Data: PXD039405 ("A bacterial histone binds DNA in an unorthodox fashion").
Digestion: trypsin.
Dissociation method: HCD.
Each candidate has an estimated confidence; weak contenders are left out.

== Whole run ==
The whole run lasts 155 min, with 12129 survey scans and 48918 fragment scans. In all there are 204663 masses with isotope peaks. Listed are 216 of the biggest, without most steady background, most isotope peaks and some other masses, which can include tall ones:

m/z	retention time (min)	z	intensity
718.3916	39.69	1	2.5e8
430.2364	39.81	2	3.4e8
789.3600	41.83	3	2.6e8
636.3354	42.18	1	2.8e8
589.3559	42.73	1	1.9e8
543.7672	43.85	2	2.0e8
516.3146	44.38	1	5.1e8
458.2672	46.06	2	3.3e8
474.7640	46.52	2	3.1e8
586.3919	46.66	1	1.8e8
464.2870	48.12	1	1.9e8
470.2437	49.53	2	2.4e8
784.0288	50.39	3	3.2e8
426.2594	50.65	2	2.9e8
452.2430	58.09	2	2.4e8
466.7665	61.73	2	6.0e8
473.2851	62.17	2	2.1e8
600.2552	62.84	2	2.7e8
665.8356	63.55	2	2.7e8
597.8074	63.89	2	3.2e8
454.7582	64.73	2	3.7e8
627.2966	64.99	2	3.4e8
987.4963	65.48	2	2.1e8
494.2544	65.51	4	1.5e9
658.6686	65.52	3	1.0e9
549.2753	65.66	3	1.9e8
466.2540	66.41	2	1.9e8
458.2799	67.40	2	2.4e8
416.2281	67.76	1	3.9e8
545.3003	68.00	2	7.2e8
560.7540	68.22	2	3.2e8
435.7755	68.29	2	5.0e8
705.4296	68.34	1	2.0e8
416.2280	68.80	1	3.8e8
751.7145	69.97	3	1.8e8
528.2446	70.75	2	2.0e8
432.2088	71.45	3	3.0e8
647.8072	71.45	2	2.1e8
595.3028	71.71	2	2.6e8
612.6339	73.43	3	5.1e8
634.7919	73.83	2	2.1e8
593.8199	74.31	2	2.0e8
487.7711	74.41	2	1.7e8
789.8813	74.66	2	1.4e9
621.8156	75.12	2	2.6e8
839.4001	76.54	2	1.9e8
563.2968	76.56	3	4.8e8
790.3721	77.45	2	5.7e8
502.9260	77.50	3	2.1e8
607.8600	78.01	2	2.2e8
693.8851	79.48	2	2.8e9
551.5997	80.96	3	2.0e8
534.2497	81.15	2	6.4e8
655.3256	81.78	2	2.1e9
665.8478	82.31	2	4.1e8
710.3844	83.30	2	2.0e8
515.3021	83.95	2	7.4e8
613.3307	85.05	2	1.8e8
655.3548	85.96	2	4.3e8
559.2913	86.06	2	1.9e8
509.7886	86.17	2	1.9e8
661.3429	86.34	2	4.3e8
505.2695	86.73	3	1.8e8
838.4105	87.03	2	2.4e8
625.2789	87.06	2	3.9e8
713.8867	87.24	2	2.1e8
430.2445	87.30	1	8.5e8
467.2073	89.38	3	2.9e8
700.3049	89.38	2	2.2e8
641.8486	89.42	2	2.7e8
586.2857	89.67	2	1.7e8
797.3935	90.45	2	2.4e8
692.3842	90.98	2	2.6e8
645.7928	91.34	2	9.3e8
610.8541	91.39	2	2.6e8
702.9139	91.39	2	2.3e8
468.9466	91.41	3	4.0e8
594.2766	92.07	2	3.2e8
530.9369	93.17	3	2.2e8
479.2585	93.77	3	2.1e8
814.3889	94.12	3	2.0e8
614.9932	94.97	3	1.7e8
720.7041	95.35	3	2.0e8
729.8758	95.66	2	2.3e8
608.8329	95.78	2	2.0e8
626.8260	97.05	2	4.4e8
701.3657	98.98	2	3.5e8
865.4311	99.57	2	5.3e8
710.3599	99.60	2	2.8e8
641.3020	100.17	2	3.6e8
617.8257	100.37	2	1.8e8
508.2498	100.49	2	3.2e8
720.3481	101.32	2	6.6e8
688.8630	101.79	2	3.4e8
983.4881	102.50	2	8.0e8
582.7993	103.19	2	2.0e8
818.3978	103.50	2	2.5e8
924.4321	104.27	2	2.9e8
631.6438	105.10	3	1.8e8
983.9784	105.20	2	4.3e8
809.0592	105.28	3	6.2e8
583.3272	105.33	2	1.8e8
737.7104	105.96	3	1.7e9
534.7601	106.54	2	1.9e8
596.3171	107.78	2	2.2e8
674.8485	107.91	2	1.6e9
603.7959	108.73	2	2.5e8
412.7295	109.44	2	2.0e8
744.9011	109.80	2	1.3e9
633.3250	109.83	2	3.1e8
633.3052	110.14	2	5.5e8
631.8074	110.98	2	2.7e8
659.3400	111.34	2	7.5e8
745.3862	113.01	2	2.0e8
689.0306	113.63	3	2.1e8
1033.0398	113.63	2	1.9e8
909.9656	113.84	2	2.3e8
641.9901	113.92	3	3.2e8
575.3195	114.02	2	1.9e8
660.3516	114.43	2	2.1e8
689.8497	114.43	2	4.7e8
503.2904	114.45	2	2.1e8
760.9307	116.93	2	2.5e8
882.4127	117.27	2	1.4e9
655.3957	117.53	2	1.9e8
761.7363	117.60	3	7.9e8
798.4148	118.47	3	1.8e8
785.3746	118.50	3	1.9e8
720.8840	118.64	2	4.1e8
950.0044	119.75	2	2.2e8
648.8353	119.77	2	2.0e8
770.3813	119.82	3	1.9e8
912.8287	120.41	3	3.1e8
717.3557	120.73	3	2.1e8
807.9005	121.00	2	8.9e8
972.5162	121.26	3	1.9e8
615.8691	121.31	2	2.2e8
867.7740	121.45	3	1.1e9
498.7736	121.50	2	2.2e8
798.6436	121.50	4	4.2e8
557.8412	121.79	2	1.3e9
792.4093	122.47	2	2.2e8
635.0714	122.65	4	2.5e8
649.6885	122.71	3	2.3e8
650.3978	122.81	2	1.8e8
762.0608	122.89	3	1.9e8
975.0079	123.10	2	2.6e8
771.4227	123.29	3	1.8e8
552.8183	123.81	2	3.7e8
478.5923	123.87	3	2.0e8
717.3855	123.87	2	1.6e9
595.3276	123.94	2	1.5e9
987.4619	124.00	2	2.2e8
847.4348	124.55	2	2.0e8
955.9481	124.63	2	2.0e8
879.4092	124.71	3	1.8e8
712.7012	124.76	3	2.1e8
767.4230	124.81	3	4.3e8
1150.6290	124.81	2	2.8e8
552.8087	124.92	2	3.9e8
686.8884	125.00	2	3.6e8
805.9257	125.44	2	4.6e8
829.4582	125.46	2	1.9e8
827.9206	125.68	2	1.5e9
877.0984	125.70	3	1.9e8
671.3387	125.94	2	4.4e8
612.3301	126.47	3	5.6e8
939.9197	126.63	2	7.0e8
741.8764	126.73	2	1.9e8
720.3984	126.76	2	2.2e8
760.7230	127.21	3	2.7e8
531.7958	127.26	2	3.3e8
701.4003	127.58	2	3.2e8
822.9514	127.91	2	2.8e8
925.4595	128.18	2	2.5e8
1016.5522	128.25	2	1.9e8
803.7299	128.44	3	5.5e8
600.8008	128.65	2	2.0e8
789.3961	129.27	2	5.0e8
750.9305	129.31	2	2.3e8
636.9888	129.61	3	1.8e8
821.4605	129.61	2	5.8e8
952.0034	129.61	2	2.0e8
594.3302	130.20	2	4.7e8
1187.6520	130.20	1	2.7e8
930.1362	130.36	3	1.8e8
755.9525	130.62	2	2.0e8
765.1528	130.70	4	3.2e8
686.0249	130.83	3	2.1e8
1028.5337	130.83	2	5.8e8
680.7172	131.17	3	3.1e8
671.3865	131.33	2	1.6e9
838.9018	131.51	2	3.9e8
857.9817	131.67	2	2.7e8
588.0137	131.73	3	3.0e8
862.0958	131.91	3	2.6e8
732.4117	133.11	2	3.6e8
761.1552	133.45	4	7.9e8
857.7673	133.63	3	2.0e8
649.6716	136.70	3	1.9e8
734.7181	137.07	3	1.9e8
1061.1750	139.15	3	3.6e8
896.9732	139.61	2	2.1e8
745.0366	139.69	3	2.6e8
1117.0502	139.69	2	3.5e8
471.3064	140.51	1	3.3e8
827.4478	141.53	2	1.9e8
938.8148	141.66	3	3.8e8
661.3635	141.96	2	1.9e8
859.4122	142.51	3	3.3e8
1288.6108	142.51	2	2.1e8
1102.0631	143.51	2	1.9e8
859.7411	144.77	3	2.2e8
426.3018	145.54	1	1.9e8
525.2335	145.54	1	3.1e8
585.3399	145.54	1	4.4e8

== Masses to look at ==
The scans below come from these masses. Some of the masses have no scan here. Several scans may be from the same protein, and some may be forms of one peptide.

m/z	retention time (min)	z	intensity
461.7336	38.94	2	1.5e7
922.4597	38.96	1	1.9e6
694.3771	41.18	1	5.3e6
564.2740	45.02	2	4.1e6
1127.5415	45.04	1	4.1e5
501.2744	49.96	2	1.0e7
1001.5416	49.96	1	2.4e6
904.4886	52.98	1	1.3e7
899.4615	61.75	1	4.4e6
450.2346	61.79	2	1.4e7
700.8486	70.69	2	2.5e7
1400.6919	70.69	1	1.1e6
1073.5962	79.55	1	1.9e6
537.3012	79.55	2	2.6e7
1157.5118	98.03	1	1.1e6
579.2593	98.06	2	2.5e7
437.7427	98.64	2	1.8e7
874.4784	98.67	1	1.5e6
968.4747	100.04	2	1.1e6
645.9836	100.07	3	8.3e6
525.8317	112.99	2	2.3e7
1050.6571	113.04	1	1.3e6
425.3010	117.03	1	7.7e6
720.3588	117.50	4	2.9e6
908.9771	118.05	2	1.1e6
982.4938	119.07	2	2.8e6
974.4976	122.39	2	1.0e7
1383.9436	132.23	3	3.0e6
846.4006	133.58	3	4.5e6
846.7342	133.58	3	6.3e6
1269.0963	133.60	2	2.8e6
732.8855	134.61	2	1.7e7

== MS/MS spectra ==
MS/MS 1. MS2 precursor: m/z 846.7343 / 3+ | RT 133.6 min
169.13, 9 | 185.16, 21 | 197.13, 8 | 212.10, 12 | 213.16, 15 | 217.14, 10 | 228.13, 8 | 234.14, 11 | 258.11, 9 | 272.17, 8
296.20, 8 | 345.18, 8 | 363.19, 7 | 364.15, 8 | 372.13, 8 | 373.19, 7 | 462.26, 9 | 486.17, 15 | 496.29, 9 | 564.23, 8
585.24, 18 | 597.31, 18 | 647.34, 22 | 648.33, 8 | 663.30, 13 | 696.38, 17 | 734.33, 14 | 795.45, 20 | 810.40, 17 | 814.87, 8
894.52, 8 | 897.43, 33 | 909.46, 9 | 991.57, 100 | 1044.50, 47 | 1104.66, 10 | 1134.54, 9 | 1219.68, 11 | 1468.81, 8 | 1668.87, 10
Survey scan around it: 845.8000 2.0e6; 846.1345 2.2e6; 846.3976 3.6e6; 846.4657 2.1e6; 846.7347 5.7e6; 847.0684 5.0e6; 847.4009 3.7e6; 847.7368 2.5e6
Match: MLQEFFLPNC(+57.02)NVFSYGQVESK with an M+1 precursor, probable
Explained peaks:
169.13, 9 unknown | 185.16, 21 unknown | 197.13, 8 unknown | 212.10, 12 unknown | 213.16, 15 unknown | 217.14, 10 a2 | 228.13, 8 unknown | 234.14, 11 y2 | 258.11, 9 unknown | 272.17, 8 unknown
296.20, 8 unknown | 345.18, 8 y3-H2O | 363.19, 7 y3 | 364.15, 8 unknown | 372.13, 8 internal-PNC(+57.02) | 373.19, 7 b3 | 462.26, 9 y4 | 486.17, 15 internal-PNC(+57.02)N | 496.29, 9 unknown | 564.23, 8 unknown
585.24, 18 internal-PNC(+57.02)NV | 597.31, 18 unknown | 647.34, 22 y6 | 648.33, 8 unknown | 663.30, 13 unknown | 696.38, 17 unknown | 734.33, 14 unknown | 795.45, 20 unknown | 810.40, 17 y7 | 814.87, 8 y14++
894.52, 8 unknown | 897.43, 33 y8 | 909.46, 9 b7 | 991.57, 100 unknown | 1044.50, 47 y9 | 1104.66, 10 unknown | 1134.54, 9 unknown | 1219.68, 11 unknown | 1468.81, 8 unknown | 1668.87, 10 unknown

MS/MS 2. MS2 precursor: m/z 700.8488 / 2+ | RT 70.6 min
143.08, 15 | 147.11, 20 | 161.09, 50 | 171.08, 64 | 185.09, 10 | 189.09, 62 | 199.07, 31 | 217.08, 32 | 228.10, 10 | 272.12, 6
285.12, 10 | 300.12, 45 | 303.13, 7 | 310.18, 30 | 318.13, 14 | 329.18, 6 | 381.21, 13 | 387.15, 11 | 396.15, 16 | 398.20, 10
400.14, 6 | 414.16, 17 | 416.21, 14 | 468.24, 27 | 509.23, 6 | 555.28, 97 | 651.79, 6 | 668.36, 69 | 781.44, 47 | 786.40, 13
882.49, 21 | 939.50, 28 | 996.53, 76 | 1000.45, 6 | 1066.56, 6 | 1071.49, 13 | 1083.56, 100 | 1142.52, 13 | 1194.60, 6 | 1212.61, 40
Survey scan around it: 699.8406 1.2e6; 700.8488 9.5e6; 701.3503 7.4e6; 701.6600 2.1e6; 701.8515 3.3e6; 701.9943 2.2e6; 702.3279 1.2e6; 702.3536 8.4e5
Match: TSESGGTLISSAYK, confident
Explained peaks:
143.08, 15 unknown | 147.11, 20 y1 | 161.09, 50 a2 | 171.08, 64 b2-H2O | 185.09, 10 unknown | 189.09, 62 b2 | 199.07, 31 internal-SE-H2O | 217.08, 32 internal-SE | 228.10, 10 unknown | 272.12, 6 unknown
285.12, 10 unknown | 300.12, 45 b3-H2O | 303.13, 7 internal-SGGT | 310.18, 30 y2 | 318.13, 14 b3 | 329.18, 6 internal-GGTL | 381.21, 13 y3 | 387.15, 11 b4-H2O | 396.15, 16 unknown | 398.20, 10 unknown
400.14, 6 unknown | 414.16, 17 unknown | 416.21, 14 unknown | 468.24, 27 y4 | 509.23, 6 unknown | 555.28, 97 y5 | 651.79, 6 unknown | 668.36, 69 y6 | 781.44, 47 y7 | 786.40, 13 unknown
882.49, 21 y8 | 939.50, 28 unknown | 996.53, 76 y10 | 1000.45, 6 unknown | 1066.56, 6 unknown | 1071.49, 13 unknown | 1083.56, 100 y11 | 1142.52, 13 unknown | 1194.60, 6 y12-H2O | 1212.61, 40 y12

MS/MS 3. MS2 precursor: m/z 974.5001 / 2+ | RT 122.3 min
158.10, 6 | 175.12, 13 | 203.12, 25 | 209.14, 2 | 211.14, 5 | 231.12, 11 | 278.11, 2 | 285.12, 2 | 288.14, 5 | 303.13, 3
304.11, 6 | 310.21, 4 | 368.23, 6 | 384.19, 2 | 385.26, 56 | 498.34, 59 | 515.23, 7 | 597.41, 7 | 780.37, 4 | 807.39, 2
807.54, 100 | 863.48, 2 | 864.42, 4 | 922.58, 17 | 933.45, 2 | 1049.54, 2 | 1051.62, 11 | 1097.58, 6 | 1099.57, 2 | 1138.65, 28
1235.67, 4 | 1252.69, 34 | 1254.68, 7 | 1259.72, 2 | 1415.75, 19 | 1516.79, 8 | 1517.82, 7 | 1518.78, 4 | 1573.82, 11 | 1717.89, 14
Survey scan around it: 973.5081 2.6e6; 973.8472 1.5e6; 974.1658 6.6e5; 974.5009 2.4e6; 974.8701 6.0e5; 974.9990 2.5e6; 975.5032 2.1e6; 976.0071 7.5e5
Match: MVGSGTYNSEDPLVLPIR, confident
Explained peaks:
158.10, 6 unknown | 175.12, 13 y1 | 203.12, 25 a2 | 209.14, 2 unknown | 211.14, 5 internal-PL | 231.12, 11 b2 | 278.11, 2 internal-YN | 285.12, 2 unknown | 288.14, 5 b3 | 303.13, 3 internal-GSGT
304.11, 6 unknown | 310.21, 4 internal-PLV | 368.23, 6 y3-NH3 | 384.19, 2 unknown | 385.26, 56 y3 | 498.34, 59 y4 | 515.23, 7 b6-H2O | 597.41, 7 y5 | 780.37, 4 unknown | 807.39, 2 unknown
807.54, 100 y7 | 863.48, 2 unknown | 864.42, 4 unknown | 922.58, 17 y8 | 933.45, 2 unknown | 1049.54, 2 unknown | 1051.62, 11 y9 | 1097.58, 6 unknown | 1099.57, 2 unknown | 1138.65, 28 y10
1235.67, 4 y11-NH3 | 1252.69, 34 y11 | 1254.68, 7 unknown | 1259.72, 2 unknown | 1415.75, 19 y12 | 1516.79, 8 y13 | 1517.82, 7 unknown | 1518.78, 4 unknown | 1573.82, 11 y14 | 1717.89, 14 y16

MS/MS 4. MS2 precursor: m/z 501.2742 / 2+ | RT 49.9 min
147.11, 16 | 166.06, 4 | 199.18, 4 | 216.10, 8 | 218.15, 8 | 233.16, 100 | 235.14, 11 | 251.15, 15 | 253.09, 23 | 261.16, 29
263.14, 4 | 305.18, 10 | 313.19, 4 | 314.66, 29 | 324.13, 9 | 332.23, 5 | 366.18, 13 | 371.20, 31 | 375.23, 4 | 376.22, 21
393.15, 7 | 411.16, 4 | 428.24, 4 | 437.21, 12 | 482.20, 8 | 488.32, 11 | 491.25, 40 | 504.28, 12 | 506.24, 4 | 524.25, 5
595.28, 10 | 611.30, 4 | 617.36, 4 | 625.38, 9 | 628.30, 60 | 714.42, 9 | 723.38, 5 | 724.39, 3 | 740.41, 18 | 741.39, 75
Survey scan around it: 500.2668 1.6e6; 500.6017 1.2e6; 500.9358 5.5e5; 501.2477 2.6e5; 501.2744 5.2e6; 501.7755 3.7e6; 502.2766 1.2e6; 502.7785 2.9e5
Match: FIIHDASAK, confident
Explained peaks:
147.11, 16 y1 | 166.06, 4 unknown | 199.18, 4 unknown | 216.10, 8 unknown | 218.15, 8 y2 | 233.16, 100 a2 | 235.14, 11 unknown | 251.15, 15 internal-IH | 253.09, 23 internal-HD | 261.16, 29 b2
263.14, 4 unknown | 305.18, 10 y3 | 313.19, 4 unknown | 314.66, 29 y6++ | 324.13, 9 internal-HDA | 332.23, 5 unknown | 366.18, 13 internal-IHD | 371.20, 31 y7++ | 375.23, 4 unknown | 376.22, 21 y4
393.15, 7 unknown | 411.16, 4 internal-HDAS | 428.24, 4 unknown | 437.21, 12 internal-IHDA | 482.20, 8 unknown | 488.32, 11 unknown | 491.25, 40 y5 | 504.28, 12 unknown | 506.24, 4 unknown | 524.25, 5 unknown
595.28, 10 unknown | 611.30, 4 unknown | 617.36, 4 unknown | 625.38, 9 unknown | 628.30, 60 y6 | 714.42, 9 unknown | 723.38, 5 y7-H2O | 724.39, 3 unknown | 740.41, 18 unknown | 741.39, 75 y7

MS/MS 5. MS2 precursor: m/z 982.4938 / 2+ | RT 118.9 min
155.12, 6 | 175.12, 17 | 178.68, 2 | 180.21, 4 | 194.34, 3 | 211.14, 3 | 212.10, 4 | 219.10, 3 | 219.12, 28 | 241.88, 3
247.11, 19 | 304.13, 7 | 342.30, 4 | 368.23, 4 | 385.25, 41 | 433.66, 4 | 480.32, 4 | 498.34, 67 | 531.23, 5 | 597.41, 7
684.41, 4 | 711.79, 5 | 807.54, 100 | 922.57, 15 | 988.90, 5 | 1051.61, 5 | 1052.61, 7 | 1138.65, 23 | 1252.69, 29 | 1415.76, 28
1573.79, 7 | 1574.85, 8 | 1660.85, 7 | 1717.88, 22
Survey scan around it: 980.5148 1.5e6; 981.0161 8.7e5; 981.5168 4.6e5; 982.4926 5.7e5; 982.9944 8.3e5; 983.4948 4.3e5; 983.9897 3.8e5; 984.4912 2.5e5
Compared with scan 3, the neutral mass is about 15.99 Da heavier. The peaks in common include that scan's y5, y7, y8, y9, y10, y11, y12 and y16. Shifted by that mass: scan 3's b2 to 247.11, b3 to 304.13.
Match: M(+15.99)VGSGTYNSEDPLVLPIR, confident
Explained peaks:
155.12, 6 unknown | 175.12, 17 y1 | 178.68, 2 unknown | 180.21, 4 unknown | 194.34, 3 unknown | 211.14, 3 internal-PL | 212.10, 4 unknown | 219.10, 3 unknown | 219.12, 28 a2 | 241.88, 3 unknown
247.11, 19 b2 | 304.13, 7 b3 | 342.30, 4 unknown | 368.23, 4 y3-NH3 | 385.25, 41 y3 | 433.66, 4 unknown | 480.32, 4 y4-H2O | 498.34, 67 y4 | 531.23, 5 b6-H2O | 597.41, 7 y5
684.41, 4 unknown | 711.79, 5 unknown | 807.54, 100 y7 | 922.57, 15 y8 | 988.90, 5 unknown | 1051.61, 5 y9 | 1052.61, 7 y9 iso1 | 1138.65, 23 y10 | 1252.69, 29 y11 | 1415.76, 28 y12
1573.79, 7 unknown | 1574.85, 8 unknown | 1660.85, 7 y15 | 1717.88, 22 y16

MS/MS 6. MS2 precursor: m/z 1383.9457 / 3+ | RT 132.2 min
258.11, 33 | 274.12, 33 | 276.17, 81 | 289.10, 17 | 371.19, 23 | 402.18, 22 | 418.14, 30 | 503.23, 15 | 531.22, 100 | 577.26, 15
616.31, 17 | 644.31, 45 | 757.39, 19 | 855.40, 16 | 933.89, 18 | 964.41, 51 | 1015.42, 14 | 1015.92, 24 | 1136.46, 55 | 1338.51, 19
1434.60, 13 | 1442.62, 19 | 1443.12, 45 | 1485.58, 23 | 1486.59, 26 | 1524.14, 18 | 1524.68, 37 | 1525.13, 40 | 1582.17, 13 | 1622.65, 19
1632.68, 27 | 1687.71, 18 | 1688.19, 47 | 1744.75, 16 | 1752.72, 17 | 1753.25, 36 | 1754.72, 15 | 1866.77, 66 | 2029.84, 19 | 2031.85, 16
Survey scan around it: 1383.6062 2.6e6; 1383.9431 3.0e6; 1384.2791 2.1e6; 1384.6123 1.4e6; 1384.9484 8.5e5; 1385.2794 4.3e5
Match: LC(+57.02)QEIIQTDYPTN(+0.98)EWNIYPFHFSDGDNWSGEDTR with an M+1 precursor, unlikely or LC(+57.02)QEIIQTDYPTNEWN(+0.98)IYPFHFSDGDNWSGEDTR with an M+1 precursor, unlikely or LC(+57.02)QEIIQTDYPTNEWNIYPFHFSDGDNWSGEDTR with an M+2 precursor, unlikely
Deamidation and a 13C precursor both add about 1 Da.
Explained peaks for the first candidate:
258.11, 33 internal-QE | 274.12, 33 b2 | 276.17, 81 y2 | 289.10, 17 internal-C(+57.02)Q | 371.19, 23 internal-QEI | 402.18, 22 b3 | 418.14, 30 internal-C(+57.02)QE | 503.23, 15 a4 | 531.22, 100 b4 | 577.26, 15 y5
616.31, 17 a5 | 644.31, 45 b5 | 757.39, 19 b6 | 855.40, 16 unknown | 933.89, 18 y16++ | 964.41, 51 y8 | 1015.42, 14 y17++ | 1015.92, 24 y17++ iso1 | 1136.46, 55 y10 | 1338.51, 19 y12
1434.60, 13 y24-NH3++ | 1442.62, 19 unknown | 1443.12, 45 y24++ | 1485.58, 23 y13 | 1486.59, 26 y13 iso1 | 1524.14, 18 unknown | 1524.68, 37 unknown | 1525.13, 40 unknown | 1582.17, 13 y26++ | 1622.65, 19 y14
1632.68, 27 y27++ | 1687.71, 18 y28-H2O++ | 1688.19, 47 y28-NH3++ | 1744.75, 16 y29-NH3++ | 1752.72, 17 unknown | 1753.25, 36 y29++ | 1754.72, 15 unknown | 1866.77, 66 y16 | 2029.84, 19 y17 | 2031.85, 16 unknown

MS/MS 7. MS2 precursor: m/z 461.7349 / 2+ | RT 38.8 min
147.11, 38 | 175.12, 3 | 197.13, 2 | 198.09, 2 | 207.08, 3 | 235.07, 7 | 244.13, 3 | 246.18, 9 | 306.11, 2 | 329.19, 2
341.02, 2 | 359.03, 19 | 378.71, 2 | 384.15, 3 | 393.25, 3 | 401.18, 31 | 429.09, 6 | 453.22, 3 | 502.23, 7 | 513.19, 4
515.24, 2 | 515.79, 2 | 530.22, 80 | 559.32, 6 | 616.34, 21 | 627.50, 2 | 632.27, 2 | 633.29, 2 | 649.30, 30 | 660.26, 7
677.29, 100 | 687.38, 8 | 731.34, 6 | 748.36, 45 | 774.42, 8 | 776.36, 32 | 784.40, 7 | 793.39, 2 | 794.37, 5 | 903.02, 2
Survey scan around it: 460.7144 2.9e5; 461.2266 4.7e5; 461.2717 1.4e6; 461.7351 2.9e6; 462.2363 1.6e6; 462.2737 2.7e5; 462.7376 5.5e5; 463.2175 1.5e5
Match: REDEFVK, probable
Explained peaks:
147.11, 38 y1 | 175.12, 3 unknown | 197.13, 2 unknown | 198.09, 2 unknown | 207.08, 3 unknown | 235.07, 7 unknown | 244.13, 3 unknown | 246.18, 9 y2 | 306.11, 2 unknown | 329.19, 2 unknown
341.02, 2 unknown | 359.03, 19 unknown | 378.71, 2 unknown | 384.15, 3 b3-NH3 | 393.25, 3 y3 | 401.18, 31 b3 | 429.09, 6 unknown | 453.22, 3 prec-NH3++ | 502.23, 7 a4 | 513.19, 4 b4-NH3
515.24, 2 unknown | 515.79, 2 unknown | 530.22, 80 b4 | 559.32, 6 unknown | 616.34, 21 unknown | 627.50, 2 unknown | 632.27, 2 unknown | 633.29, 2 unknown | 649.30, 30 a5 | 660.26, 7 b5-NH3
677.29, 100 b5 | 687.38, 8 unknown | 731.34, 6 unknown | 748.36, 45 a6 | 774.42, 8 unknown | 776.36, 32 b6 | 784.40, 7 unknown | 793.39, 2 unknown | 794.37, 5 unknown | 903.02, 2 unknown
Probably co-isolated: M(+15.99)SAGVGVER/2 at m/z 461.23, with 175.12: y1 | 235.07: b2 | 306.11: b3 | 559.32: y5 | 616.34: y6 | 687.38: y7

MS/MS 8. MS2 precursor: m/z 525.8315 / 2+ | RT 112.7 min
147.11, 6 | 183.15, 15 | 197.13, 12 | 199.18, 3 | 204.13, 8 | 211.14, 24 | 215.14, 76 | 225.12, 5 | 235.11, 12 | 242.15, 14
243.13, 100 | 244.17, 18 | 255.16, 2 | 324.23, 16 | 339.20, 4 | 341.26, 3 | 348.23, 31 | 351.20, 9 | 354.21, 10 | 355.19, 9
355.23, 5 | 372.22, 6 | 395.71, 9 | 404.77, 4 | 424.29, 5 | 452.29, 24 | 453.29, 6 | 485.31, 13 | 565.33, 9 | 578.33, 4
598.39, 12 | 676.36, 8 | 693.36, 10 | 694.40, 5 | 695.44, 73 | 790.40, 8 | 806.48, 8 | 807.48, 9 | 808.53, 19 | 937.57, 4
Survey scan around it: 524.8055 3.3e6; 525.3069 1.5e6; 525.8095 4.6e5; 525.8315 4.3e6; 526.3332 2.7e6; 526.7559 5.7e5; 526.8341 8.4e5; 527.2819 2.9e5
Match: LELPLIQPK, confident
Explained peaks:
147.11, 6 y1 | 183.15, 15 internal-LP-CO | 197.13, 12 unknown | 199.18, 3 unknown | 204.13, 8 unknown | 211.14, 24 internal-LP | 215.14, 76 a2 | 225.12, 5 b2-H2O | 235.11, 12 unknown | 242.15, 14 internal-IQ
243.13, 100 b2 | 244.17, 18 y2 | 255.16, 2 unknown | 324.23, 16 internal-LPL | 339.20, 4 internal-IQP | 341.26, 3 unknown | 348.23, 31 y6++ | 351.20, 9 unknown | 354.21, 10 y3-H2O | 355.19, 9 y3-NH3
355.23, 5 internal-LIQ | 372.22, 6 y3 | 395.71, 9 unknown | 404.77, 4 y7++ | 424.29, 5 unknown | 452.29, 24 unknown | 453.29, 6 unknown | 485.31, 13 y4 | 565.33, 9 unknown | 578.33, 4 unknown
598.39, 12 y5 | 676.36, 8 unknown | 693.36, 10 unknown | 694.40, 5 unknown | 695.44, 73 y6 | 790.40, 8 unknown | 806.48, 8 unknown | 807.48, 9 unknown | 808.53, 19 y7 | 937.57, 4 y8

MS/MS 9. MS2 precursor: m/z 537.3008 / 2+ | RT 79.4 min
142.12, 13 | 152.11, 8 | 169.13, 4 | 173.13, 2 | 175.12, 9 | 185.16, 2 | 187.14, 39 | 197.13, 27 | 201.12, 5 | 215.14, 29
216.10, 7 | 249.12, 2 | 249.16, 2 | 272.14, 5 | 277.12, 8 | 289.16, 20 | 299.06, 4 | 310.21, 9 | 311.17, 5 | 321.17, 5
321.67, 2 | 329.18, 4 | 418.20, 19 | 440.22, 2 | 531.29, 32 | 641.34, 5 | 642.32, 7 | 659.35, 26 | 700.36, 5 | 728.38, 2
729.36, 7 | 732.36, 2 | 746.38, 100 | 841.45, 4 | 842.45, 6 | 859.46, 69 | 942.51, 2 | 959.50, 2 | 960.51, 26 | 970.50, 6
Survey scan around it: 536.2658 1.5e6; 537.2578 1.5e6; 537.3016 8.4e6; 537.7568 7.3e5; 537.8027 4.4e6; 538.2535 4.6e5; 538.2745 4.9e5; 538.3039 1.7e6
Match: LTLSQIENR, confident
Explained peaks:
142.12, 13 unknown | 152.11, 8 unknown | 169.13, 4 unknown | 173.13, 2 internal-LS-CO | 175.12, 9 y1 | 185.16, 2 unknown | 187.14, 39 a2 | 197.13, 27 b2-H2O | 201.12, 5 internal-LS | 215.14, 29 b2
216.10, 7 internal-SQ | 249.12, 2 unknown | 249.16, 2 unknown | 272.14, 5 y2-NH3 | 277.12, 8 unknown | 289.16, 20 y2 | 299.06, 4 unknown | 310.21, 9 b3-H2O | 311.17, 5 internal-LSQ-H2O | 321.17, 5 y5-H2O++
321.67, 2 unknown | 329.18, 4 internal-LSQ | 418.20, 19 y3 | 440.22, 2 unknown | 531.29, 32 y4 | 641.34, 5 y5-H2O | 642.32, 7 y5-NH3 | 659.35, 26 y5 | 700.36, 5 unknown | 728.38, 2 y6-H2O
729.36, 7 y6-NH3 | 732.36, 2 unknown | 746.38, 100 y6 | 841.45, 4 y7-H2O | 842.45, 6 unknown | 859.46, 69 y7 | 942.51, 2 y8-H2O | 959.50, 2 unknown | 960.51, 26 y8 | 970.50, 6 unknown

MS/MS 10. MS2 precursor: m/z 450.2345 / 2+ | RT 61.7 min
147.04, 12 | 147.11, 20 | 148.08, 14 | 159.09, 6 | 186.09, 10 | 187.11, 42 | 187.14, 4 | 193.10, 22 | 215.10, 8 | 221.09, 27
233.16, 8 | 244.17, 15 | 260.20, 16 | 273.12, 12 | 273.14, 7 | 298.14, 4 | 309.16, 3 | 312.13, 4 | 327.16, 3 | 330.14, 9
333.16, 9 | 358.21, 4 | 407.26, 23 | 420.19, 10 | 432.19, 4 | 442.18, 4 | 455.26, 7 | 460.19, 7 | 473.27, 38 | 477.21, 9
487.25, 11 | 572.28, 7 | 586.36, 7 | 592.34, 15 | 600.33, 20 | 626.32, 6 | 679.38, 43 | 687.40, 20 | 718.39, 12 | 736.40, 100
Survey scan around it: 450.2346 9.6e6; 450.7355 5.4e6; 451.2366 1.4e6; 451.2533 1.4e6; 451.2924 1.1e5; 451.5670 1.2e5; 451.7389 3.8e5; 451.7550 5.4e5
Match: YGSGQFLK, confident
Explained peaks:
147.04, 12 unknown | 147.11, 20 y1 | 148.08, 14 unknown | 159.09, 6 unknown | 186.09, 10 internal-GQ | 187.11, 42 unknown | 187.14, 4 unknown | 193.10, 22 a2 | 215.10, 8 unknown | 221.09, 27 b2
233.16, 8 unknown | 244.17, 15 unknown | 260.20, 16 y2 | 273.12, 12 internal-SGQ | 273.14, 7 unknown | 298.14, 4 unknown | 309.16, 3 unknown | 312.13, 4 unknown | 327.16, 3 unknown | 330.14, 9 internal-GSGQ
333.16, 9 internal-GQF | 358.21, 4 unknown | 407.26, 23 y3 | 420.19, 10 internal-SGQF | 432.19, 4 unknown | 442.18, 4 unknown | 455.26, 7 unknown | 460.19, 7 unknown | 473.27, 38 unknown | 477.21, 9 unknown
487.25, 11 unknown | 572.28, 7 unknown | 586.36, 7 unknown | 592.34, 15 y5 | 600.33, 20 unknown | 626.32, 6 unknown | 679.38, 43 y6 | 687.40, 20 unknown | 718.39, 12 y7-H2O | 736.40, 100 y7

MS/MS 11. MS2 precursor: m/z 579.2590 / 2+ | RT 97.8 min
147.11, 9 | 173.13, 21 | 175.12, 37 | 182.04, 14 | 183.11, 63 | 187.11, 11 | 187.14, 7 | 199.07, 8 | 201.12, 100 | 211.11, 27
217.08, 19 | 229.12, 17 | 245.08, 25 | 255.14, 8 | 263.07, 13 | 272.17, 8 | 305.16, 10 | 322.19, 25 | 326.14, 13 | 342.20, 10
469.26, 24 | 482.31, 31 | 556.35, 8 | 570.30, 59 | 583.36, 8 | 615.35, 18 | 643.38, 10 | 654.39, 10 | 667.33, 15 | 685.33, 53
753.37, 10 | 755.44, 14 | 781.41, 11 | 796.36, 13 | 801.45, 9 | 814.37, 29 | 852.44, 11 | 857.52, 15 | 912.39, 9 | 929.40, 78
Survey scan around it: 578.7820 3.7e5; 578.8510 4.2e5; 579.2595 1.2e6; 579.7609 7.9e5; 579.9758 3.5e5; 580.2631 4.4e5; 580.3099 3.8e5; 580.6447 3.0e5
Match: EVDEDTFFR, confident
Explained peaks:
147.11, 9 unknown | 173.13, 21 unknown | 175.12, 37 y1 | 182.04, 14 unknown | 183.11, 63 unknown | 187.11, 11 unknown | 187.14, 7 unknown | 199.07, 8 internal-DT-H2O | 201.12, 100 a2 | 211.11, 27 b2-H2O
217.08, 19 internal-DT | 229.12, 17 b2 | 245.08, 25 internal-DE | 255.14, 8 unknown | 263.07, 13 unknown | 272.17, 8 unknown | 305.16, 10 y2-NH3 | 322.19, 25 y2 | 326.14, 13 b3-H2O | 342.20, 10 unknown
469.26, 24 y3 | 482.31, 31 unknown | 556.35, 8 unknown | 570.30, 59 y4 | 583.36, 8 unknown | 615.35, 18 unknown | 643.38, 10 unknown | 654.39, 10 unknown | 667.33, 15 unknown | 685.33, 53 y5
753.37, 10 unknown | 755.44, 14 unknown | 781.41, 11 unknown | 796.36, 13 y6-H2O | 801.45, 9 unknown | 814.37, 29 y6 | 852.44, 11 unknown | 857.52, 15 unknown | 912.39, 9 unknown | 929.40, 78 y7

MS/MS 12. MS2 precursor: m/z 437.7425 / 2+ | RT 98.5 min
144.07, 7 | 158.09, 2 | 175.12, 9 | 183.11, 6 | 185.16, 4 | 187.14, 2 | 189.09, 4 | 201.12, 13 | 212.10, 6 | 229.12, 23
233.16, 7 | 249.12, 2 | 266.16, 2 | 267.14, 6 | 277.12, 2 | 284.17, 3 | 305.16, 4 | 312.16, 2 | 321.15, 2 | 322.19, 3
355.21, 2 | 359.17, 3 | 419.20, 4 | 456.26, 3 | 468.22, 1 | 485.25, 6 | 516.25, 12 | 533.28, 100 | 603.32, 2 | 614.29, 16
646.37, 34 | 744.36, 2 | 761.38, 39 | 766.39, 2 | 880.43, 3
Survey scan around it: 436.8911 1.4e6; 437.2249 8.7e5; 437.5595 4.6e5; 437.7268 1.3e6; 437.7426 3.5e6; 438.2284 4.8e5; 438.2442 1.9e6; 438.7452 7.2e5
Match: IDIPNFR, confident
Explained peaks:
144.07, 7 unknown | 158.09, 2 y1-NH3 | 175.12, 9 y1 | 183.11, 6 unknown | 185.16, 4 unknown | 187.14, 2 unknown | 189.09, 4 unknown | 201.12, 13 a2 | 212.10, 6 internal-PN | 229.12, 23 b2
233.16, 7 unknown | 249.12, 2 unknown | 266.16, 2 unknown | 267.14, 6 y4++ | 277.12, 2 unknown | 284.17, 3 unknown | 305.16, 4 y2-NH3 | 312.16, 2 unknown | 321.15, 2 unknown | 322.19, 3 y2
355.21, 2 unknown | 359.17, 3 internal-PNF | 419.20, 4 y3-NH3 | 456.26, 3 unknown | 468.22, 1 unknown | 485.25, 6 unknown | 516.25, 12 y4-NH3 | 533.28, 100 y4 | 603.32, 2 unknown | 614.29, 16 unknown
646.37, 34 y5 | 744.36, 2 y6-NH3 | 761.38, 39 unknown | 766.39, 2 unknown | 880.43, 3 unknown

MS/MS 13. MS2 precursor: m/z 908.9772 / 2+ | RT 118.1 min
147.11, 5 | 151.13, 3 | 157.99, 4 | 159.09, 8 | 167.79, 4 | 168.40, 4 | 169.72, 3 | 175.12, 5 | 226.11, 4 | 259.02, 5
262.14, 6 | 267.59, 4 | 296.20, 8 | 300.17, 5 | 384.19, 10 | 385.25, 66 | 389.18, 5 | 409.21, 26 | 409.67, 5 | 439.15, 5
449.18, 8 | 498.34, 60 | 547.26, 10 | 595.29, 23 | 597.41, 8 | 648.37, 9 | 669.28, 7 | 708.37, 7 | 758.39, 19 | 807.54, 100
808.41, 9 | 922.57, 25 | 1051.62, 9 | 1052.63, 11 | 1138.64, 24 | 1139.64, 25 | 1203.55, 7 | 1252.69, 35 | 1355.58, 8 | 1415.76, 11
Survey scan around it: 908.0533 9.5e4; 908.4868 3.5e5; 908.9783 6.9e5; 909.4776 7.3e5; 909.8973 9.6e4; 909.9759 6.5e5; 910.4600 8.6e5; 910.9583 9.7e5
Relative to scan 3, the neutral mass is about 131.05 Da lighter. Shared peaks include scan 3's y3, y4, y5, y7, y8, y10, y11 and y12.
Match: VGSGTYNSEDPLVLPIR, confident
Explained peaks:
147.11, 5 unknown | 151.13, 3 unknown | 157.99, 4 unknown | 159.09, 8 unknown | 167.79, 4 unknown | 168.40, 4 unknown | 169.72, 3 unknown | 175.12, 5 y1 | 226.11, 4 unknown | 259.02, 5 unknown
262.14, 6 unknown | 267.59, 4 unknown | 296.20, 8 unknown | 300.17, 5 unknown | 384.19, 10 b5-H2O | 385.25, 66 y3 | 389.18, 5 unknown | 409.21, 26 unknown | 409.67, 5 unknown | 439.15, 5 unknown
449.18, 8 unknown | 498.34, 60 y4 | 547.26, 10 unknown | 595.29, 23 unknown | 597.41, 8 y5 | 648.37, 9 unknown | 669.28, 7 unknown | 708.37, 7 y12++ | 758.39, 19 unknown | 807.54, 100 y7
808.41, 9 unknown | 922.57, 25 y8 | 1051.62, 9 unknown | 1052.63, 11 unknown | 1138.64, 24 y10 | 1139.64, 25 y10 iso1 | 1203.55, 7 unknown | 1252.69, 35 y11 | 1355.58, 8 unknown | 1415.76, 11 y12

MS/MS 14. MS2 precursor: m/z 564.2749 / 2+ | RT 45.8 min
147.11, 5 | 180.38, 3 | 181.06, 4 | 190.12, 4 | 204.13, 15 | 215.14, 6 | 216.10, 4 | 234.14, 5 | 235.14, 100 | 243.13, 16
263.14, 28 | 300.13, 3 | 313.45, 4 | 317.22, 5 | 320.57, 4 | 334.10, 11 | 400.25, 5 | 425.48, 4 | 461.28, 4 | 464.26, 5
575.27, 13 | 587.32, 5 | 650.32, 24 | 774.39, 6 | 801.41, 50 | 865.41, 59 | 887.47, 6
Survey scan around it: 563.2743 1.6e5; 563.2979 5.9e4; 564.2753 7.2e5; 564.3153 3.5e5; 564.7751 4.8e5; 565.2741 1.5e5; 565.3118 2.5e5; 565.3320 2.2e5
Match: YVSQGEM(+15.99)IGK, confident
Explained peaks:
147.11, 5 y1 | 180.38, 3 unknown | 181.06, 4 unknown | 190.12, 4 unknown | 204.13, 15 y2 | 215.14, 6 unknown | 216.10, 4 internal-SQ | 234.14, 5 unknown | 235.14, 100 a2 | 243.13, 16 unknown
263.14, 28 b2 | 300.13, 3 unknown | 313.45, 4 unknown | 317.22, 5 y3 | 320.57, 4 unknown | 334.10, 11 internal-GEM(+15.99) | 400.25, 5 y4-CH4SO | 425.48, 4 unknown | 461.28, 4 unknown | 464.26, 5 y4
575.27, 13 unknown | 587.32, 5 unknown | 650.32, 24 y6 | 774.39, 6 unknown | 801.41, 50 y8-CH4SO | 865.41, 59 y8 | 887.47, 6 unknown

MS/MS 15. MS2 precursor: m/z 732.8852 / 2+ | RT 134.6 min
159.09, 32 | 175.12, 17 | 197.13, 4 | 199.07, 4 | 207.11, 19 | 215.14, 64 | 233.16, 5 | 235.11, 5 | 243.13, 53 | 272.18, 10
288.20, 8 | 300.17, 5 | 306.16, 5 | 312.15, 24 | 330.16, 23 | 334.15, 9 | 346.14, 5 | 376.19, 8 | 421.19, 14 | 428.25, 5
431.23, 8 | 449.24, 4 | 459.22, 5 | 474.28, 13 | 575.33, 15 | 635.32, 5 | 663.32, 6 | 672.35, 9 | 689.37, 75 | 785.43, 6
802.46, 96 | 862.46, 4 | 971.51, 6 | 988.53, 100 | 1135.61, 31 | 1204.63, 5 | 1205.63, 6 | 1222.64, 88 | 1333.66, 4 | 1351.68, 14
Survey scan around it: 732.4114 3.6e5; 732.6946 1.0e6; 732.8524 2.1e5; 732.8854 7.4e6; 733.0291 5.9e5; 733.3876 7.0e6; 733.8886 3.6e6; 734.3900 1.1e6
Match: LESFWINTWLR, confident
Explained peaks:
159.09, 32 imm. W | 175.12, 17 y1 | 197.13, 4 unknown | 199.07, 4 unknown | 207.11, 19 internal-SF-CO | 215.14, 64 a2 | 233.16, 5 unknown | 235.11, 5 internal-SF | 243.13, 53 b2 | 272.18, 10 internal-WI-CO
288.20, 8 y2 | 300.17, 5 internal-WI | 306.16, 5 internal-FW-CO | 312.15, 24 b3-H2O | 330.16, 23 b3 | 334.15, 9 internal-FW | 346.14, 5 unknown | 376.19, 8 unknown | 421.19, 14 internal-SFW | 428.25, 5 unknown
431.23, 8 unknown | 449.24, 4 unknown | 459.22, 5 b4-H2O | 474.28, 13 y3 | 575.33, 15 y4 | 635.32, 5 a5 | 663.32, 6 b5 | 672.35, 9 y5-NH3 | 689.37, 75 y5 | 785.43, 6 y6-NH3
802.46, 96 y6 | 862.46, 4 unknown | 971.51, 6 y7-NH3 | 988.53, 100 y7 | 1135.61, 31 y8 | 1204.63, 5 y9-H2O | 1205.63, 6 y9-H2O iso1 | 1222.64, 88 y9 | 1333.66, 4 y10-H2O | 1351.68, 14 y10

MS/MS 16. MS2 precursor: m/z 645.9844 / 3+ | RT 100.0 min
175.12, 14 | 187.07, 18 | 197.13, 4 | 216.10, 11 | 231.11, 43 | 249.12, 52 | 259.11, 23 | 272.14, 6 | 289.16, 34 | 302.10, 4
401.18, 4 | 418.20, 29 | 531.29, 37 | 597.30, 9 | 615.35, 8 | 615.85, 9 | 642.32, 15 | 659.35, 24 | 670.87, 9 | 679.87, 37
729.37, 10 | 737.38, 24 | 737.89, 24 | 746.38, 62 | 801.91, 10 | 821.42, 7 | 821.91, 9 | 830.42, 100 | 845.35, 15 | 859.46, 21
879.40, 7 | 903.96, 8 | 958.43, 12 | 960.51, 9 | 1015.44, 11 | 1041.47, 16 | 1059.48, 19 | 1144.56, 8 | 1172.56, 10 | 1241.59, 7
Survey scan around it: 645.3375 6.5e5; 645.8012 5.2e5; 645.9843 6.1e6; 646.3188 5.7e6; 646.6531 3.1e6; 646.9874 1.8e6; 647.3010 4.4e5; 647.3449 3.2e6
Relative to scan 9, this peptide measures about 862.34 Da heavier. Shared peaks include scan 9's y1, y2, y3, y4, y5, y6, y7 and y8.
Match: EFGEDERLTLSQIENR, confident
Explained peaks:
175.12, 14 y1 | 187.07, 18 internal-GE | 197.13, 4 unknown | 216.10, 11 internal-SQ | 231.11, 43 unknown | 249.12, 52 a2 | 259.11, 23 b2-H2O | 272.14, 6 y2-NH3 | 289.16, 34 y2 | 302.10, 4 internal-GED
401.18, 4 y3-NH3 | 418.20, 29 y3 | 531.29, 37 y4 | 597.30, 9 unknown | 615.35, 8 y10++ | 615.85, 9 y10++ iso1 | 642.32, 15 y5-NH3 | 659.35, 24 y5 | 670.87, 9 y11-H2O++ | 679.87, 37 y11++
729.37, 10 unknown | 737.38, 24 y12++ | 737.89, 24 y12++ iso1 | 746.38, 62 y6 | 801.91, 10 y13++ | 821.42, 7 y14-H2O++ | 821.91, 9 y14-NH3++ | 830.42, 100 y14++ | 845.35, 15 b7-H2O | 859.46, 21 y7
879.40, 7 unknown | 903.96, 8 y15++ | 958.43, 12 b8-H2O | 960.51, 9 y8 | 1015.44, 11 unknown | 1041.47, 16 unknown | 1059.48, 19 b9-H2O | 1144.56, 8 unknown | 1172.56, 10 b10-H2O | 1241.59, 7 unknown

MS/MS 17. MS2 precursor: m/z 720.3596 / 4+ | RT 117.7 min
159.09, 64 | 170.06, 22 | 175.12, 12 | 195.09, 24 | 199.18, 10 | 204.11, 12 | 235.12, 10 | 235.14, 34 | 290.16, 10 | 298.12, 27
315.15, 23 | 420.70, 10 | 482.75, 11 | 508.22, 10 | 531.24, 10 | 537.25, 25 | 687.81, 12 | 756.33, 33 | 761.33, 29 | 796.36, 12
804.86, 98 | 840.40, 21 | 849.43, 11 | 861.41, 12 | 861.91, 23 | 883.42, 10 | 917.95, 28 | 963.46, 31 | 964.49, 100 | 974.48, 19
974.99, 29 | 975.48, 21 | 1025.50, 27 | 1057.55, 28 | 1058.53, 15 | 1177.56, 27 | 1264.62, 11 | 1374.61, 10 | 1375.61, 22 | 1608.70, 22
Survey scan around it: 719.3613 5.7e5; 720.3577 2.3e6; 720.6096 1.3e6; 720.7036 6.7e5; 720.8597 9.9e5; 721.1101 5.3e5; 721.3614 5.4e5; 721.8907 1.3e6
Match: unassigned

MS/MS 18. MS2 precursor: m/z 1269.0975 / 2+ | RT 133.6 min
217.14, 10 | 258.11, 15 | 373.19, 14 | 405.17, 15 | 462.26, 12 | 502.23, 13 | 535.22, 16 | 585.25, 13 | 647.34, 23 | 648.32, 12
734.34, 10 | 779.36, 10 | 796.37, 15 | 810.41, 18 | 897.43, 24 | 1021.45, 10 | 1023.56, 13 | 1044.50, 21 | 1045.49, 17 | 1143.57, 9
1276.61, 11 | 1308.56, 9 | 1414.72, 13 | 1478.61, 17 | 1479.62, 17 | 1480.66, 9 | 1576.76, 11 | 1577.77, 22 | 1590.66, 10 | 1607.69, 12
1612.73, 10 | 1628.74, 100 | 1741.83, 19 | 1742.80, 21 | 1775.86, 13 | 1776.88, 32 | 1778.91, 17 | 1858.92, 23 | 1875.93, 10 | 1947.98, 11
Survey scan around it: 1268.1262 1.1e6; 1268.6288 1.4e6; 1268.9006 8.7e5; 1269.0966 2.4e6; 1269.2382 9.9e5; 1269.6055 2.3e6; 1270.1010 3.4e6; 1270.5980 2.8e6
Match: MLQEFFLPNC(+57.02)NVFSYGQVESK, confident
Explained peaks:
217.14, 10 a2 | 258.11, 15 internal-QE | 373.19, 14 b3 | 405.17, 15 internal-QEF | 462.26, 12 y4 | 502.23, 13 b4 | 535.22, 16 unknown | 585.25, 13 internal-PNC(+57.02)NV | 647.34, 23 y6 | 648.32, 12 unknown
734.34, 10 unknown | 779.36, 10 unknown | 796.37, 15 b6 | 810.41, 18 y7 | 897.43, 24 y8 | 1021.45, 10 unknown | 1023.56, 13 unknown | 1044.50, 21 y9 | 1045.49, 17 unknown | 1143.57, 9 y10
1276.61, 11 unknown | 1308.56, 9 unknown | 1414.72, 13 unknown | 1478.61, 17 unknown | 1479.62, 17 unknown | 1480.66, 9 unknown | 1576.76, 11 unknown | 1577.77, 22 unknown | 1590.66, 10 unknown | 1607.69, 12 unknown
1612.73, 10 unknown | 1628.74, 100 y14 | 1741.83, 19 y15 | 1742.80, 21 unknown | 1775.86, 13 unknown | 1776.88, 32 unknown | 1778.91, 17 unknown | 1858.92, 23 unknown | 1875.93, 10 unknown | 1947.98, 11 unknown

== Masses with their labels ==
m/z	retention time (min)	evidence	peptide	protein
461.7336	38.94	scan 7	REDEFVK	yhbH
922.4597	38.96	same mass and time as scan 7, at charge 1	REDEFVK	yhbH
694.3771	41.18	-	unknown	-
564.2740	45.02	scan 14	YVSQGEM(+15.99)IGK	yhbH
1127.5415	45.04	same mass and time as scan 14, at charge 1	YVSQGEM(+15.99)IGK	yhbH
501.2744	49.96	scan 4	FIIHDASAK	yhbH
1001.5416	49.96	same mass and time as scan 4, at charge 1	FIIHDASAK	yhbH
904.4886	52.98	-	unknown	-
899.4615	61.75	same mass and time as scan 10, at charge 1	YGSGQFLK	yhbH
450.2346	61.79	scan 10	YGSGQFLK	yhbH
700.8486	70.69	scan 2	TSESGGTLISSAYK	yhbH
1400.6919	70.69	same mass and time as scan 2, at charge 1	TSESGGTLISSAYK	yhbH
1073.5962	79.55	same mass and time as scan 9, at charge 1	LTLSQIENR	yhbH
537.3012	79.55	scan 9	LTLSQIENR	yhbH
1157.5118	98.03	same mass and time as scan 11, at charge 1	EVDEDTFFR	yhbH
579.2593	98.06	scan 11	EVDEDTFFR	yhbH
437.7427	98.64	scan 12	IDIPNFR	yhbH
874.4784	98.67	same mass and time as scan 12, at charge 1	IDIPNFR	yhbH
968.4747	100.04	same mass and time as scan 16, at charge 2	EFGEDERLTLSQIENR	yhbH
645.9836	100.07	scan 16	EFGEDERLTLSQIENR	yhbH
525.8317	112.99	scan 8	LELPLIQPK	yhbH
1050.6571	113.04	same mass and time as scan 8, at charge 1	LELPLIQPK	yhbH
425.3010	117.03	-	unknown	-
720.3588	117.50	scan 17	unknown	-
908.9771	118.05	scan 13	VGSGTYNSEDPLVLPIR	yhbH
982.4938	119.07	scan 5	M(+15.99)VGSGTYNSEDPLVLPIR	yhbH
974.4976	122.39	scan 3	MVGSGTYNSEDPLVLPIR	yhbH
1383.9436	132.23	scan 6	LC(+57.02)QEIIQTDYPTN(+0.98)EWNIYPFHFSDGDNWSGEDTR with an M+1 precursor (uncertain)	yhbH
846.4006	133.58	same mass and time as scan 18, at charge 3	MLQEFFLPNC(+57.02)NVFSYGQVESK	yhbH
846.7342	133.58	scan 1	MLQEFFLPNC(+57.02)NVFSYGQVESK with an M+1 precursor	yhbH
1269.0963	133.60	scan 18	MLQEFFLPNC(+57.02)NVFSYGQVESK	yhbH
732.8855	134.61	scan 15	LESFWINTWLR	yhbH

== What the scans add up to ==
- Scans 1, 2, 3, 4, 5, 6, 7, 8, 9, 10, 11, 12, 13, 14, 15, 16 and 18: 15 peptides of Stress response protein (yhbH, Q6MR69). These scans cover residues 25-41, 47-53, 110-118, 155-172, 212-222, 232-297, 302-330 and 335-350 of its 365 residues.